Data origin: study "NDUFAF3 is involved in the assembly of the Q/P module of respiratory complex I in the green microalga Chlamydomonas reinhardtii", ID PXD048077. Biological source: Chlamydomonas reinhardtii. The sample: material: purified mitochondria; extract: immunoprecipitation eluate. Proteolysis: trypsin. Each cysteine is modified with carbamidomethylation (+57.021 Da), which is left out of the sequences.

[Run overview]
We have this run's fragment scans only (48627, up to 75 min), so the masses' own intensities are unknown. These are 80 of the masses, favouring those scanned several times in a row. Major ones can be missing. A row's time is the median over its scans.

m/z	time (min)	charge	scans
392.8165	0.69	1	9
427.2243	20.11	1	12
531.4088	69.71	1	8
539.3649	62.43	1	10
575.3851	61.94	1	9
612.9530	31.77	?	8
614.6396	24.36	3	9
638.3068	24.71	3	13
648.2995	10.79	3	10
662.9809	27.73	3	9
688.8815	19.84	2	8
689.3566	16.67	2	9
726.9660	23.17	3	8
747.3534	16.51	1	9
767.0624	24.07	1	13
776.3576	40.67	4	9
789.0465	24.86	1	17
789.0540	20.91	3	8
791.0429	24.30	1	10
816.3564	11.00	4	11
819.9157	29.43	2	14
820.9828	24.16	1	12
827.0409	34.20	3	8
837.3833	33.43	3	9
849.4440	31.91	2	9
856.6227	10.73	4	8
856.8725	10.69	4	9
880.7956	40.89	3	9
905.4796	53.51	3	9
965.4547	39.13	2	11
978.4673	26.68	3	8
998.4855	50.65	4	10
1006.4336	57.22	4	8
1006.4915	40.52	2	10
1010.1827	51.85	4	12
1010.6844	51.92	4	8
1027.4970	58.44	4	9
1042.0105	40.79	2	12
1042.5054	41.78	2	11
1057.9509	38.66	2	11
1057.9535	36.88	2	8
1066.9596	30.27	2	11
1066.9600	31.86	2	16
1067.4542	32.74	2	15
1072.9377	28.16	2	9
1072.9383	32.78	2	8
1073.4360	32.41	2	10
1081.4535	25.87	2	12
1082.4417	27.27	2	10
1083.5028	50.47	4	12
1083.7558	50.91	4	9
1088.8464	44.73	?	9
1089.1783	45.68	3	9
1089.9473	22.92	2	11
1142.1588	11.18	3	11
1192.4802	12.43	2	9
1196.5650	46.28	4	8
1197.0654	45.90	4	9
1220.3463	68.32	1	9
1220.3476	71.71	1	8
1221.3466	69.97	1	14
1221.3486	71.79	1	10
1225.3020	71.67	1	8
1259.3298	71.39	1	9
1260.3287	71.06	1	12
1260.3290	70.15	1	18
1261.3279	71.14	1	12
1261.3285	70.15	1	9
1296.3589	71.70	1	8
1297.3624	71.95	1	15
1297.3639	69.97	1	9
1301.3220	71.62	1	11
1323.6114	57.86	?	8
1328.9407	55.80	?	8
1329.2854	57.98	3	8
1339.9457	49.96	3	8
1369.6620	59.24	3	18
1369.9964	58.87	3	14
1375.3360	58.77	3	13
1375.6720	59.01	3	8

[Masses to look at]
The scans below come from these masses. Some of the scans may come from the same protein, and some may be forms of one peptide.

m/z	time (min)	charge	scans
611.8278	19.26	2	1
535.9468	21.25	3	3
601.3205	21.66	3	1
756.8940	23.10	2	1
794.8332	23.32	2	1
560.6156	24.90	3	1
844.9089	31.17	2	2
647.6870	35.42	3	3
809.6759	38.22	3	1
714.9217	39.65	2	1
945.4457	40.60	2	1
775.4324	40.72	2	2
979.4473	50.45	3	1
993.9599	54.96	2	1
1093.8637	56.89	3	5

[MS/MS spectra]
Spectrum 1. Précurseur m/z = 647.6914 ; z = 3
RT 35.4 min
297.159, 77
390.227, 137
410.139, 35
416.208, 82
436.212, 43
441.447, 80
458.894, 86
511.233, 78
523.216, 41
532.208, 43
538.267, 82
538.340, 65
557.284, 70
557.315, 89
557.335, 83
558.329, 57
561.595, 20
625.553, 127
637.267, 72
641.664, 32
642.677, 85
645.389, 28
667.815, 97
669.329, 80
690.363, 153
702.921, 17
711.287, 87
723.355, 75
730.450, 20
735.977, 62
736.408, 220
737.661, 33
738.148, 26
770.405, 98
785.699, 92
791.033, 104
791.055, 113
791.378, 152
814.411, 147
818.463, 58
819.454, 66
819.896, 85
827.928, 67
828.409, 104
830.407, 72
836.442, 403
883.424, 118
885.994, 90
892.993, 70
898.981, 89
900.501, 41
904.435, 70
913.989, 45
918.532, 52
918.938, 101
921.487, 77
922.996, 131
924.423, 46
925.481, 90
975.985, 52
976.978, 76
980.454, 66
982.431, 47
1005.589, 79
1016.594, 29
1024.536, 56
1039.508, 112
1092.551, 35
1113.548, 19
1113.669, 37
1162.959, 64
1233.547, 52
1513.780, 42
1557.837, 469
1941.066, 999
Matches:
1. VGLNSIEDPVVKQNLMGK (prob. 99%)
Protein: Photosystem II protein PSBR, chloroplastic (PSBR, A0A2K3DMP5)
Peak labels: y10 2+ (557.335), y6 (690.363), y14-H2O 2+ (770.405), y7 (818.463), y15-NH3 2+ (827.928), b8 (828.409), y15 2+ (836.442), y16 2+ (892.993), y8-NH3 (900.501), y17 2+ (921.487), b9 (925.481), y9 (1016.594), b10 (1024.536), y14 (1557.837), precursor (1941.066)

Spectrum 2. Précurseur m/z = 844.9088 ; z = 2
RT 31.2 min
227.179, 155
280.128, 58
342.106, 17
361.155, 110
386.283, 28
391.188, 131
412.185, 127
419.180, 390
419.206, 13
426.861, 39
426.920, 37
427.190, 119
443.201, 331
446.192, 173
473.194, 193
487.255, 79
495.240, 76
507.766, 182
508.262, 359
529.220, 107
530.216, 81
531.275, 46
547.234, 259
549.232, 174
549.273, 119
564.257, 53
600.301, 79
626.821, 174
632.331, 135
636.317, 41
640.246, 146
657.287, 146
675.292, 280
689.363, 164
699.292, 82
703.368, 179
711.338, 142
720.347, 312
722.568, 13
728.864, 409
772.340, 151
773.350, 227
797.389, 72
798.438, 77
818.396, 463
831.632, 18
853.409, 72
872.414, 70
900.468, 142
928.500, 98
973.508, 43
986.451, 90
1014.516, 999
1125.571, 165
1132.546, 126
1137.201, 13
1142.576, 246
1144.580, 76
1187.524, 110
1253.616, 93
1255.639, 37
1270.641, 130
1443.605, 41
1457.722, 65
Matches:
1. TMWQQPVDAGAISER (prob. 99%)
Protein: GIY-YIG domain-containing protein (CHLRE_16g671950v5, A0A2K3CVP8)
Peak labels: y3 (391.188), b3 (419.180), internal WQQ (443.201), y4-NH3 (487.255), y10 2+ (507.766), b4-H2O (529.220), b4-NH3 (530.216), b4 (547.234), y12-H2O 2+ (626.821), y6 (632.331), b5-H2O (657.287), b5 (675.292), y7 (703.368), y13-NH3 2+ (720.347), y13 2+ (728.864), b6 (772.340), y8 (818.396), b7-H2O (853.409), b8 (986.451), y10 (1014.516), y11-NH3 (1125.571), y11 (1142.576), y12-NH3 (1253.616), y12 (1270.641)

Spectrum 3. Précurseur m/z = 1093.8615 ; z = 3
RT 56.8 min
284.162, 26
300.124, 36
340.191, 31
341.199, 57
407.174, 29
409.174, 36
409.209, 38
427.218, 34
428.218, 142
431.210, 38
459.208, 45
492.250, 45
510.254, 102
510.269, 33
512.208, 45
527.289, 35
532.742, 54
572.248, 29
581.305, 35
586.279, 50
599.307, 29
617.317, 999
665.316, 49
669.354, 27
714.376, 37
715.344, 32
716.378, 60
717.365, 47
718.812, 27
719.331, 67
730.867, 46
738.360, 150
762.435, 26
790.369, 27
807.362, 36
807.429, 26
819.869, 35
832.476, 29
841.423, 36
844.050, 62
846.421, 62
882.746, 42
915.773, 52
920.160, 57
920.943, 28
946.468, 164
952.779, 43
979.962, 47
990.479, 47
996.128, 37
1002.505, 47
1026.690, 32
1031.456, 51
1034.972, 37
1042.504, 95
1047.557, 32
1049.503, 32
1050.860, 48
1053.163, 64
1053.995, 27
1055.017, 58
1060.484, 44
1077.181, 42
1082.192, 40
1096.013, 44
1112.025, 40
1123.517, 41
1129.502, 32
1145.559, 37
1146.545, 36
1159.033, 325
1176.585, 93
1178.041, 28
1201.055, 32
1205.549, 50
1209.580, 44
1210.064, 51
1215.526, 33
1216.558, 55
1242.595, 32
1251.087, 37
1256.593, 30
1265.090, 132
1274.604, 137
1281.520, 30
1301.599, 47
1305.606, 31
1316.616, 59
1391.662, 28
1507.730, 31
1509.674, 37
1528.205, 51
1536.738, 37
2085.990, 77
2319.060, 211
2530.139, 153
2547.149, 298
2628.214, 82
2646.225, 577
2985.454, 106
Matches:
1. M(ox)DRLQAELDAINGWEIDRAMEQAMDALR with an M+2 precursor (prob. 25%)
2. M(ox)DRLQAELDAIN(deam)GWEIDRAMEQAMDALR with an M+1 precursor (prob. 15%)
3. ISTEAMAQGLGETQAPDNMPMSPSLVPRHGR with an M+1 precursor (prob. 15%)
Protein: ABC transporter domain-containing protein (CHLRE_07g335400v5, A8JCJ9), if the peptide is right
Peak labels, assuming the first: y9 2+ (532.742), y21-NH3 2+ (1201.055), y21 2+ (1209.580), y22-H2O 2+ (1265.090), y11-NH3 (1274.604), b22 2+ (1301.599), y22-NH3 (2530.139), y22 (2547.149)

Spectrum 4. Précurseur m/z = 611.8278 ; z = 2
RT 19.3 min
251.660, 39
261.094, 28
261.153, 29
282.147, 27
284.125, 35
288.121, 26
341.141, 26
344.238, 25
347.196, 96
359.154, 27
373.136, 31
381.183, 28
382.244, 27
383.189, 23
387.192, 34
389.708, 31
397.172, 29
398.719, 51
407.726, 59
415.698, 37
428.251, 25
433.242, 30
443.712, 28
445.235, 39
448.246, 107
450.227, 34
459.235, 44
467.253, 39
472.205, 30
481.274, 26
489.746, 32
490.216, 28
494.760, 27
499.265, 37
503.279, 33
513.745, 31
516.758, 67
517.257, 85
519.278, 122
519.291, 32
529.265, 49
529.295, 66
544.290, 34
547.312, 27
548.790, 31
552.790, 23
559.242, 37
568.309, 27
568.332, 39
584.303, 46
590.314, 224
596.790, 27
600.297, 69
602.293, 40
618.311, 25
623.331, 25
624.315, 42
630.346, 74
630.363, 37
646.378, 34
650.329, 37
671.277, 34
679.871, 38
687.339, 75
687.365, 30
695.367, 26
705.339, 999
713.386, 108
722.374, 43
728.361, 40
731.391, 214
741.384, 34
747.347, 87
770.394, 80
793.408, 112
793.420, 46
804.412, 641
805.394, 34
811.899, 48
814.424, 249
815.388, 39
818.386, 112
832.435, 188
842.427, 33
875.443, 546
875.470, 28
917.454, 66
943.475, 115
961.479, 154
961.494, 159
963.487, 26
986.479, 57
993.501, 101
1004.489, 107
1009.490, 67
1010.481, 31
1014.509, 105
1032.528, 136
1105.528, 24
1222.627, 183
Matches: no confident match
Seems to contain ions of: TLKGETTTEAVDAATAEK (3+, m/z 612.65): y5 (519.278), b5 (529.295), y6 (590.314), b6 (630.346), y7 (705.339), b7 (731.391), y8 (804.412), y9 (875.443), b9 (961.479), y10 (1004.489), b10 (1032.528)

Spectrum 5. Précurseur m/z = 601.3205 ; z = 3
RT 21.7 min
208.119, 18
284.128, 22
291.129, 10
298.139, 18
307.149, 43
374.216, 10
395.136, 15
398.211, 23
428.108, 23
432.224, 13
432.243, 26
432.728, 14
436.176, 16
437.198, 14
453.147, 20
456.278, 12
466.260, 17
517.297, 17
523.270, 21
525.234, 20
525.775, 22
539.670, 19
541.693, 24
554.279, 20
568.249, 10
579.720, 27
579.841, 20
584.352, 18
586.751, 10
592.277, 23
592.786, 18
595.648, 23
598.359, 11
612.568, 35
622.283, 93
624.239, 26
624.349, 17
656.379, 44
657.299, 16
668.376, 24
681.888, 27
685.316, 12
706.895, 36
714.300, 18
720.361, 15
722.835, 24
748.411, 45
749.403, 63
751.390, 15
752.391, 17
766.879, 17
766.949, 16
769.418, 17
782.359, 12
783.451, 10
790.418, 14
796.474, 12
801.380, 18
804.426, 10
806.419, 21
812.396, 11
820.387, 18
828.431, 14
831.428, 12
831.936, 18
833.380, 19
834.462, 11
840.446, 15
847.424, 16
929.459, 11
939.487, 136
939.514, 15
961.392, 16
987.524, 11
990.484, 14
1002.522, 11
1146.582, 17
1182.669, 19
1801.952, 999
Matches:
1. LRVESAPADLKVTDCK (prob. 90%)
Protein: glutaredoxin-dependent peroxiredoxin (CHLRE_02g080900v5, A8I7V2)
Peak labels: y2 (307.149), y7 2+ (432.243), precursor-NH3 3+ (595.648), y5 (622.283), b6 (656.379), b13-H2O 2+ (681.888), b14 2+ (748.411), y14 2+ (766.879), b15 2+ (828.431), b9 (939.487), y10 (1146.582), precursor (1801.952)

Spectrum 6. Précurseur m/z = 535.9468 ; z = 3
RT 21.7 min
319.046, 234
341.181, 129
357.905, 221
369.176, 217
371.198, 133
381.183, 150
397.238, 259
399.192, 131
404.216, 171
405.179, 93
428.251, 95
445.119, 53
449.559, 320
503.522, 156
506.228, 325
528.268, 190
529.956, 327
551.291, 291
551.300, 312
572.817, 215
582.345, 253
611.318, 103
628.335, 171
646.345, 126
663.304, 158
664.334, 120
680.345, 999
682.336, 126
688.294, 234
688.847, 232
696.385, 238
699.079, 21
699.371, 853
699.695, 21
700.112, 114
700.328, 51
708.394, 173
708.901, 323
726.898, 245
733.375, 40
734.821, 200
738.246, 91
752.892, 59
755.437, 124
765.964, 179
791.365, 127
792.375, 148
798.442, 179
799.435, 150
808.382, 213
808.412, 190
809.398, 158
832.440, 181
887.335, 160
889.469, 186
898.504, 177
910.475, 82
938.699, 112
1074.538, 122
Matches:
1. TKTPEAAVQEFQTR (prob. 99%)
Protein: Uncharacterized protein (CHLRE_10g444150v5, A8IHZ7)
Peak labels: b7-H2O 2+ (341.181), internal PEAA (369.176), internal TPEA (399.192), internal QEF (405.179), b4 (428.251), internal EFQT (506.228), b10 2+ (528.268), y4 (551.291), b6 (628.335), y5-NH3 (663.304), y5 (680.345), b7-NH3 (682.336), y12 2+ (688.847), b7 (699.371), y13 2+ (752.892), y6-NH3 (791.365), b8 (798.442), y6 (808.382), y7-H2O (889.469)

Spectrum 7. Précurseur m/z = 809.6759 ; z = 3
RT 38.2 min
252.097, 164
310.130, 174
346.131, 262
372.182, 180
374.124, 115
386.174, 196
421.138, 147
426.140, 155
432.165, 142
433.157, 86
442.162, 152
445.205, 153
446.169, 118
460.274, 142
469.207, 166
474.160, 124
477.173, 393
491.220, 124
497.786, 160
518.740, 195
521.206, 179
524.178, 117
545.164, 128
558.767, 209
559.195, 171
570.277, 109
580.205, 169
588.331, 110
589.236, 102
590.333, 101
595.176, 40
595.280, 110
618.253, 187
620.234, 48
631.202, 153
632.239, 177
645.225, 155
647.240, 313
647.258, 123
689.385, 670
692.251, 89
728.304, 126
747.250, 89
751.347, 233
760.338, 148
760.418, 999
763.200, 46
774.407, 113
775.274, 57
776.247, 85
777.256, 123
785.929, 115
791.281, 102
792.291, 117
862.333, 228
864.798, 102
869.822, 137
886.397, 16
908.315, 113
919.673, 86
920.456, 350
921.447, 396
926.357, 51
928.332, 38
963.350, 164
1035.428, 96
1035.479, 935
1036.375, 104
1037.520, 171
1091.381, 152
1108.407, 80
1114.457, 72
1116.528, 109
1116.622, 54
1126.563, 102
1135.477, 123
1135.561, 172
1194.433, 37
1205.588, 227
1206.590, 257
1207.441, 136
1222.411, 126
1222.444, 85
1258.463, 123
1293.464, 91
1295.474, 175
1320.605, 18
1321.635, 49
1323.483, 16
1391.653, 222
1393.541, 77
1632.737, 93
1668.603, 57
Matches:
1. NADMSEEMQADAVDCATQALEK (prob. 99%)
Protein: Dynein 8 kDa light chain, flagellar outer arm (Q39580)
Peak labels: internal MQAD (446.169), y4 (460.274), y10-H2O 2+ (558.767), y5 (588.331), b6-NH3 (631.202), y6 (689.385), y14-H2O 2+ (751.347), y7 (760.418), b8 (908.315), y8 (920.456), y9 (1035.479), b9 (1036.375), y10-H2O (1116.528), y11 (1205.588), y11 M+1 (1206.590), b11 (1222.444), b12 (1293.464), y12 (1320.605), y13 (1391.653), y15-H2O (1632.737)

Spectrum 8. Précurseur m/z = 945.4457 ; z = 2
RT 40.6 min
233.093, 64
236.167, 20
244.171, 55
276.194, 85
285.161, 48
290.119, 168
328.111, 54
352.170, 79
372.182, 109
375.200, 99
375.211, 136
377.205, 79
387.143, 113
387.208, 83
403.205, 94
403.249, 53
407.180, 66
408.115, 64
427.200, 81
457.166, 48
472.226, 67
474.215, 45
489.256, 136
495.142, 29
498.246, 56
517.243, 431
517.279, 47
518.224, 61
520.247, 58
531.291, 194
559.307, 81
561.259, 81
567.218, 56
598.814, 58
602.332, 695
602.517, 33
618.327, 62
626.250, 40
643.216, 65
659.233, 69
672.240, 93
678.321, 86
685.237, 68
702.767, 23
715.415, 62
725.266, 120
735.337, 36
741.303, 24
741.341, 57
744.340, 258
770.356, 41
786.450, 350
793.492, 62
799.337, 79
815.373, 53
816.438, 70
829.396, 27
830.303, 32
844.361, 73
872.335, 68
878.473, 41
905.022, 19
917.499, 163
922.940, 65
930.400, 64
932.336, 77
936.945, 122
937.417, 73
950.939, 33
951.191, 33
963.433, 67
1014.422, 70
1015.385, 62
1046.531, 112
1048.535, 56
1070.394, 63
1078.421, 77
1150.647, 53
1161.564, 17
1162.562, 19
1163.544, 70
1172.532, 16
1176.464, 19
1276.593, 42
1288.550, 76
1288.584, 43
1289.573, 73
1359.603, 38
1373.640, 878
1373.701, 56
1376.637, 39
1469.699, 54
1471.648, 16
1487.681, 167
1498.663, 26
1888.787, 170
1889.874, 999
Matches:
1. MTGINPDDEMAIAENLR (prob. 99%)
Protein: Dynein regulatory complex subunit 5 (DRC5, A8HMZ4)
Peak labels: b2 (233.093), b3 (290.119), a4 (375.211), internal MAIA (387.208), b4 (403.205), b5 (517.243), y4 (531.291), y5 (602.332), internal PDDEMA (659.233), y12-H2O 2+ (678.321), y6 (715.415), y13-H2O 2+ (735.337), y13 2+ (744.340), y7 (786.450), y15 2+ (829.396), b8 (844.361), y8 (917.499), precursor-NH3 2+ (936.945), y9 (1046.531), y10 (1161.564), y10 M+1 (1162.562), y11 (1276.593), b12 (1288.550), b13 (1359.603), y12 (1373.640), y13 (1487.681), precursor (1889.874)

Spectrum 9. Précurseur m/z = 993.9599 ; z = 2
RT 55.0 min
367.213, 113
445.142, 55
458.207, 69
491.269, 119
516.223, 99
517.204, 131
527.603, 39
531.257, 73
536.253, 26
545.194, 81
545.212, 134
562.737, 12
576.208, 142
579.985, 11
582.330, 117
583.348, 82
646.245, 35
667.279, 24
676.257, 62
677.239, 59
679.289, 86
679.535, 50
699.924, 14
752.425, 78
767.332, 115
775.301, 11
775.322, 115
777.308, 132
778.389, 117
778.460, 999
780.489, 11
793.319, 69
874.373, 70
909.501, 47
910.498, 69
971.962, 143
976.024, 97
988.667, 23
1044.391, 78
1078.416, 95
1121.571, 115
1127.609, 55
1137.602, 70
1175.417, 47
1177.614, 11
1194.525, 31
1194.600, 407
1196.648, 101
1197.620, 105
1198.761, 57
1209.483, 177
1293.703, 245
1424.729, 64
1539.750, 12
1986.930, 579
Matches:
1. EGNFDMVGNNMPVFFIR (prob. 99%)
Protein: Catalase (CHLRE_09g417150v5, A8J537)
Peak labels: internal PVFF (491.269), b5-H2O (545.194), y4 (582.330), b7-H2O (775.301), y6 (778.460), b7 (793.319), y7 (909.501), b10 (1078.416), y9 (1137.602), y10 (1194.600), b11 (1209.483), y11 (1293.703), y12 (1424.729), y13 (1539.750), precursor (1986.930)

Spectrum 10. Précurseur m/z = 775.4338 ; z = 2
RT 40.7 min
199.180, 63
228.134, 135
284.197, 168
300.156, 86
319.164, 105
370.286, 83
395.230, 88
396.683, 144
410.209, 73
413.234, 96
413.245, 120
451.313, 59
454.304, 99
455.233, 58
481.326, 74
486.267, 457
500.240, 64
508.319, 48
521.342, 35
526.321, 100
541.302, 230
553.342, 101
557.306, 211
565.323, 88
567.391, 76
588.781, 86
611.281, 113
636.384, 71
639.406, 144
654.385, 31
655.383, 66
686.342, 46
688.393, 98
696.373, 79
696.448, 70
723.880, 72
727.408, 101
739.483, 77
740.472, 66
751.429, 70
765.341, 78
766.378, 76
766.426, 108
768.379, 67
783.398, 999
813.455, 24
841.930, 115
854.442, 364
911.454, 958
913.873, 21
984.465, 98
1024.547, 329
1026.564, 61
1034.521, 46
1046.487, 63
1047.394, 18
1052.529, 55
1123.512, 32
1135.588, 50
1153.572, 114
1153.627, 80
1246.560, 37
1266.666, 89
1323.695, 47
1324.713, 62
Matches:
1. LLGLEIGAPEAGQGPK (prob. 99%)
Protein: glutaredoxin-dependent peroxiredoxin (CHLRE_02g080900v5, A8I7V2)
Peak labels: a2 (199.180), b3 (284.197), internal GLE (300.156), y5 (486.267), b5-H2O (508.319), b5 (526.321), y6 (557.306), b6 (639.406), y7 (686.342), y8-NH3 (766.378), precursor-H2O 2+ (766.426), y8 (783.398), y9 (854.442), y10 (911.454), y11 (1024.547), y12-H2O (1135.588), y12 (1153.572), y13 (1266.666), y14 (1323.695)

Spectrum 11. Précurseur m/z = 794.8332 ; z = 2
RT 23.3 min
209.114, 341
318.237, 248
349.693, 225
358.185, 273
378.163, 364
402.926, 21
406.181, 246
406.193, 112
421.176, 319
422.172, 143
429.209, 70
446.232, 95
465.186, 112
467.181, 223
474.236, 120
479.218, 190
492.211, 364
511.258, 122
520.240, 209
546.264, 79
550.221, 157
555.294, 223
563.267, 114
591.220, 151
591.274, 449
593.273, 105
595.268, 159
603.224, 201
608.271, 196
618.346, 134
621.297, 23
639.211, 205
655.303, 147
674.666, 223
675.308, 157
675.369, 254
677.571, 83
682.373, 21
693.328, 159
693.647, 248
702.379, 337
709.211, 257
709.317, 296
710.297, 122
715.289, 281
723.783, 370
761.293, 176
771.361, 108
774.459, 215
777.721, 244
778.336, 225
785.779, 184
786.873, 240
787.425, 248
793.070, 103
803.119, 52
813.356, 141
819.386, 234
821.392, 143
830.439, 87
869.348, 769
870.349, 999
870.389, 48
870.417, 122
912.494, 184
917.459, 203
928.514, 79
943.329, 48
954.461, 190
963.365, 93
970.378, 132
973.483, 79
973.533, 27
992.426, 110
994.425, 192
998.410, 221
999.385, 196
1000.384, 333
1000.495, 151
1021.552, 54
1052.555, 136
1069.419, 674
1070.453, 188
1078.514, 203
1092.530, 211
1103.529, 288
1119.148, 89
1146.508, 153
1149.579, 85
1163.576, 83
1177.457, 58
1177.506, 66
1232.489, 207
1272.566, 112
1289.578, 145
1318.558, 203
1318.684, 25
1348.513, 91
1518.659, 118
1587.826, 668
Matches:
1. AAVDYAECTMACAR (prob. 99%)
Protein: Uncharacterized protein (CHLRE_10g444150v5, A8IHZ7)
Peak labels: y3 (406.181), b5 (520.240), b6 (591.274), y5 (608.271), y6 (709.317), y12-NH3 2+ (715.289), y12 2+ (723.783), y7 (869.348), y9 (1069.419), y10 (1232.489)

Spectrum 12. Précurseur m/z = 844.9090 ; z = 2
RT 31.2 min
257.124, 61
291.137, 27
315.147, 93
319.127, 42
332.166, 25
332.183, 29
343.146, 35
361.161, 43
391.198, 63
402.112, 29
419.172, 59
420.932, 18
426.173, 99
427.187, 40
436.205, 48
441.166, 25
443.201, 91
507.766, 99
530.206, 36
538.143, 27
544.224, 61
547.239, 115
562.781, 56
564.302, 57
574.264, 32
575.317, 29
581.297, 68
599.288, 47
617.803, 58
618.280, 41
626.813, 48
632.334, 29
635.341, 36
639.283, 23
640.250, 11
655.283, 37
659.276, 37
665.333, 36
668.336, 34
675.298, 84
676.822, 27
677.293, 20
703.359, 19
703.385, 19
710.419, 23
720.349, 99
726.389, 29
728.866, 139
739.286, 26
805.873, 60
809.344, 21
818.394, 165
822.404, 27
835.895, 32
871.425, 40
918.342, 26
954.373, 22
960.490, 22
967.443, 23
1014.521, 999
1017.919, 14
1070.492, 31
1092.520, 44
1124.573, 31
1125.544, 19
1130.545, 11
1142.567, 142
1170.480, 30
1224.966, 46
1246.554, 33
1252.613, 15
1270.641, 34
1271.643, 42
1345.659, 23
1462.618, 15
The same precursor as scan 2 and at about the same time. Shared peaks include scan 2's y6, y7, y8, y10, y10 2+, y11, y12 and y13 2+.
Matches:
1. TMWQQPVDAGAISER (prob. 99%)
Protein: GIY-YIG domain-containing protein (CHLRE_16g671950v5, A0A2K3CVP8)
Peak labels: internal QQ (257.124), internal WQ (315.147), y3 (391.198), b3 (419.172), y10 2+ (507.766), b4-NH3 (530.206), b4 (547.239), y11-H2O 2+ (562.781), y5 (575.317), y12-H2O 2+ (626.813), y6 (632.334), b5 (675.298), y7 (703.385), y13-NH3 2+ (720.349), y13 2+ (728.866), y8 (818.394), precursor-H2O 2+ (835.895), b7 (871.425), y10 (1014.521), y11-H2O (1124.573), y11-NH3 (1125.544), y11 (1142.567), y12-H2O (1252.613), y12 (1270.641), y12 M+1 (1271.643)

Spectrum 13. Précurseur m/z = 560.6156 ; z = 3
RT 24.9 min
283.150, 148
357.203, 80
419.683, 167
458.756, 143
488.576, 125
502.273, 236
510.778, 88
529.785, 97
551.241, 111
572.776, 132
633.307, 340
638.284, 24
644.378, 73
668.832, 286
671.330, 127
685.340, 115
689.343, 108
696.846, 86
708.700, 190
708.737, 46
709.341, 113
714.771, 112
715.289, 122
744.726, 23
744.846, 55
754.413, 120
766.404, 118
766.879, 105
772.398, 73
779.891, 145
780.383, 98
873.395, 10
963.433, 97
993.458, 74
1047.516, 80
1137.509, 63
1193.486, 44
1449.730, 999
Matches:
1. MVIAKENNFMQAGAR (prob. 99%)
Protein: Catalase (CHLRE_09g417150v5, A8J537)
Peak labels: y5 (502.273), y6 (633.307), y12 2+ (668.832), b12 2+ (689.343), b13-NH3 2+ (709.341), b14-NH3 2+ (744.846), y7 (780.383), b9 (1047.516), y10 (1137.509), y13 (1449.730)

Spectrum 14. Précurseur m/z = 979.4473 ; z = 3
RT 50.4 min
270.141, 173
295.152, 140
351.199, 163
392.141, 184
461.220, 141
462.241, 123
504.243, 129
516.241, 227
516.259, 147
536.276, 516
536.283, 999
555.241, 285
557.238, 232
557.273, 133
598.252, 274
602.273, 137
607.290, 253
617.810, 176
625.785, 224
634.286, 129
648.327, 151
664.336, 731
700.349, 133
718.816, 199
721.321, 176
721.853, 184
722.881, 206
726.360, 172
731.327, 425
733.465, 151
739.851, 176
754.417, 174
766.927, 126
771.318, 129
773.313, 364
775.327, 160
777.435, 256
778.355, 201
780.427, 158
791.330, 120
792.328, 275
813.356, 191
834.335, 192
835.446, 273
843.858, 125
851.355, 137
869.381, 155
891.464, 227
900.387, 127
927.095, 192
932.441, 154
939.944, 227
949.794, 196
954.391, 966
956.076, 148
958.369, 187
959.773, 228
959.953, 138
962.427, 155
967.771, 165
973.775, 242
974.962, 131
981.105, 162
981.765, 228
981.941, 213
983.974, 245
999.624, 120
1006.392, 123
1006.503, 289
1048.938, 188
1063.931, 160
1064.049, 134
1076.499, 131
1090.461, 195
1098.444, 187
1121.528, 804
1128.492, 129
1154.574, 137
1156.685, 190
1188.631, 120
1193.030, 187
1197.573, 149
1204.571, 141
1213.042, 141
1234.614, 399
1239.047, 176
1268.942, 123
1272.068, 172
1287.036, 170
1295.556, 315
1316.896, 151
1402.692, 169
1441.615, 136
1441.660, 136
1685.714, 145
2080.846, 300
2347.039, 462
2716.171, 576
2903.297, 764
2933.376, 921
Matches:
1. EGLGSESMYSGP(ox)VFDELDDNLQGQFGK with an M+1 precursor (prob. 90%)
Protein: Mitochondrial glycoprotein (CHLRE_10g447100v5, A0A2K3DAY3)
Peak labels: y3 (351.199), internal QGQF (461.220), y4-NH3 (462.241), y5 (536.283), b6-H2O (555.241), y11 2+ (617.810), y6 (664.336), y13-NH3 2+ (731.327), y13 2+ (739.851), b8-H2O (773.313), y7 (777.435), b8 (791.330), b8 M+1 (792.328), y8 (891.464), b9 (954.391), y9 (1006.503), b11 (1098.444), y10 (1121.528), y11 (1234.614)

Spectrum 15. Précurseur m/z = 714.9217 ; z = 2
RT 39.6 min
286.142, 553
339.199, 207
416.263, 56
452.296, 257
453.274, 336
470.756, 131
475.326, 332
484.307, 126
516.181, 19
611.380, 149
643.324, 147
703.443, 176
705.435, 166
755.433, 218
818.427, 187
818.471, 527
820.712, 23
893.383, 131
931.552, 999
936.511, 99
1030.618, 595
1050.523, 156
Matches:
1. LGDLVLDVESLKK (prob. 99%)
Protein: ABC transporter domain-containing protein (CHLRE_07g335400v5, A8JCJ9)
Peak labels: b3 (286.142), y4 (475.326), b6 (611.380), y6 (703.443), y7 (818.471), y8 (931.552), b9-H2O (936.511), y9 (1030.618)

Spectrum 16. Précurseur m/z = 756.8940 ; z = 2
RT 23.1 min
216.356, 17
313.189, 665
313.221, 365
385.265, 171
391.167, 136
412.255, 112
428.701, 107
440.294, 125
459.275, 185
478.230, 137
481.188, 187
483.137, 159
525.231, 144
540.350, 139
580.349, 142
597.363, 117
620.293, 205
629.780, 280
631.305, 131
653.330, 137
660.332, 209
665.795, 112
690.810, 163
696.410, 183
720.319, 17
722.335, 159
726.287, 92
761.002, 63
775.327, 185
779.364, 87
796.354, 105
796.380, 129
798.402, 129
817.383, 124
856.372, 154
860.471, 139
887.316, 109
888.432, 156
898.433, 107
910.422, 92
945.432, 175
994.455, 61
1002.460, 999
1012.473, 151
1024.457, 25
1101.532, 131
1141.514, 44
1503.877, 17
Matches:
1. VAVAAVGGAGEGDGLGGR (prob. 90%)
Protein: Translocase of chloroplast 159/132 membrane anchor domain-containing protein (CHLRE_17g707500v5, A0A2K3CPC6)
Peak labels: internal AVAA (313.189), b5 (412.255), y5 (459.275), y7 (631.305), b9 (696.410), y9 (817.383), y10 (888.432), y11 (945.432), y12 (1002.460), y13 (1101.532)

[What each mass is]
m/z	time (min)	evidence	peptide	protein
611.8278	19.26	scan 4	no label	-
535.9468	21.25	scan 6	TKTPEAAVQEFQTR	Uncharacterized protein (A8IHZ7)
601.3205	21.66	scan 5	LRVESAPADLKVTDCK	glutaredoxin-dependent peroxiredoxin (A8I7V2)
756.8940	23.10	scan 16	VAVAAVGGAGEGDGLGGR	Translocase of chloroplast 159/132 membrane anchor domain-containing protein (A0A2K3CPC6)
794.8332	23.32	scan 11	AAVDYAECTMACAR	Uncharacterized protein (A8IHZ7)
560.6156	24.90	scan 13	MVIAKENNFMQAGAR	Catalase (A8J537)
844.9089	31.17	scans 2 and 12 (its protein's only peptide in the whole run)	TMWQQPVDAGAISER	GIY-YIG domain-containing protein (A0A2K3CVP8) (rests on one peptide)
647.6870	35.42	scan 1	VGLNSIEDPVVKQNLMGK	PSBR
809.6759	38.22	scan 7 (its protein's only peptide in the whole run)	NADMSEEMQADAVDCATQALEK	Dynein 8 kDa light chain, flagellar outer arm (Q39580) (rests on one peptide)
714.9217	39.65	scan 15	LGDLVLDVESLKK	ABC transporter domain-containing protein (A8JCJ9)
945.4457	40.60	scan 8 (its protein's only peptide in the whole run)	MTGINPDDEMAIAENLR	DRC5 (rests on one peptide)
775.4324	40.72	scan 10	LLGLEIGAPEAGQGPK	glutaredoxin-dependent peroxiredoxin (A8I7V2)
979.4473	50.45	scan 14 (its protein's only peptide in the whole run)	EGLGSESMYSGP(ox)VFDELDDNLQGQFGK with an M+1 precursor	Mitochondrial glycoprotein (A0A2K3DAY3) (rests on one peptide)
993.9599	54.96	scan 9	EGNFDMVGNNMPVFFIR	Catalase (A8J537)
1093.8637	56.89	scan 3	M(ox)DRLQAELDAINGWEIDRAMEQAMDALR with an M+2 precursor (only a guess)	ABC transporter domain-containing protein (A8JCJ9), if the peptide is right

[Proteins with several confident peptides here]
- Scans 5 and 10: 2 peptides of glutaredoxin-dependent peroxiredoxin (CHLRE_02g080900v5, A8I7V2). These scans cover residues 165-180 and 196-211 of its 226 residues.
- Scans 6 and 11: 2 peptides of Uncharacterized protein (CHLRE_10g444150v5, A8IHZ7). These scans cover residues 135-148 and 235-248 of its 302 residues.
- Scans 9 and 13: 2 peptides of Catalase (CHLRE_09g417150v5, A8J537). These scans cover residues 130-146 and 421-435 of its 493 residues.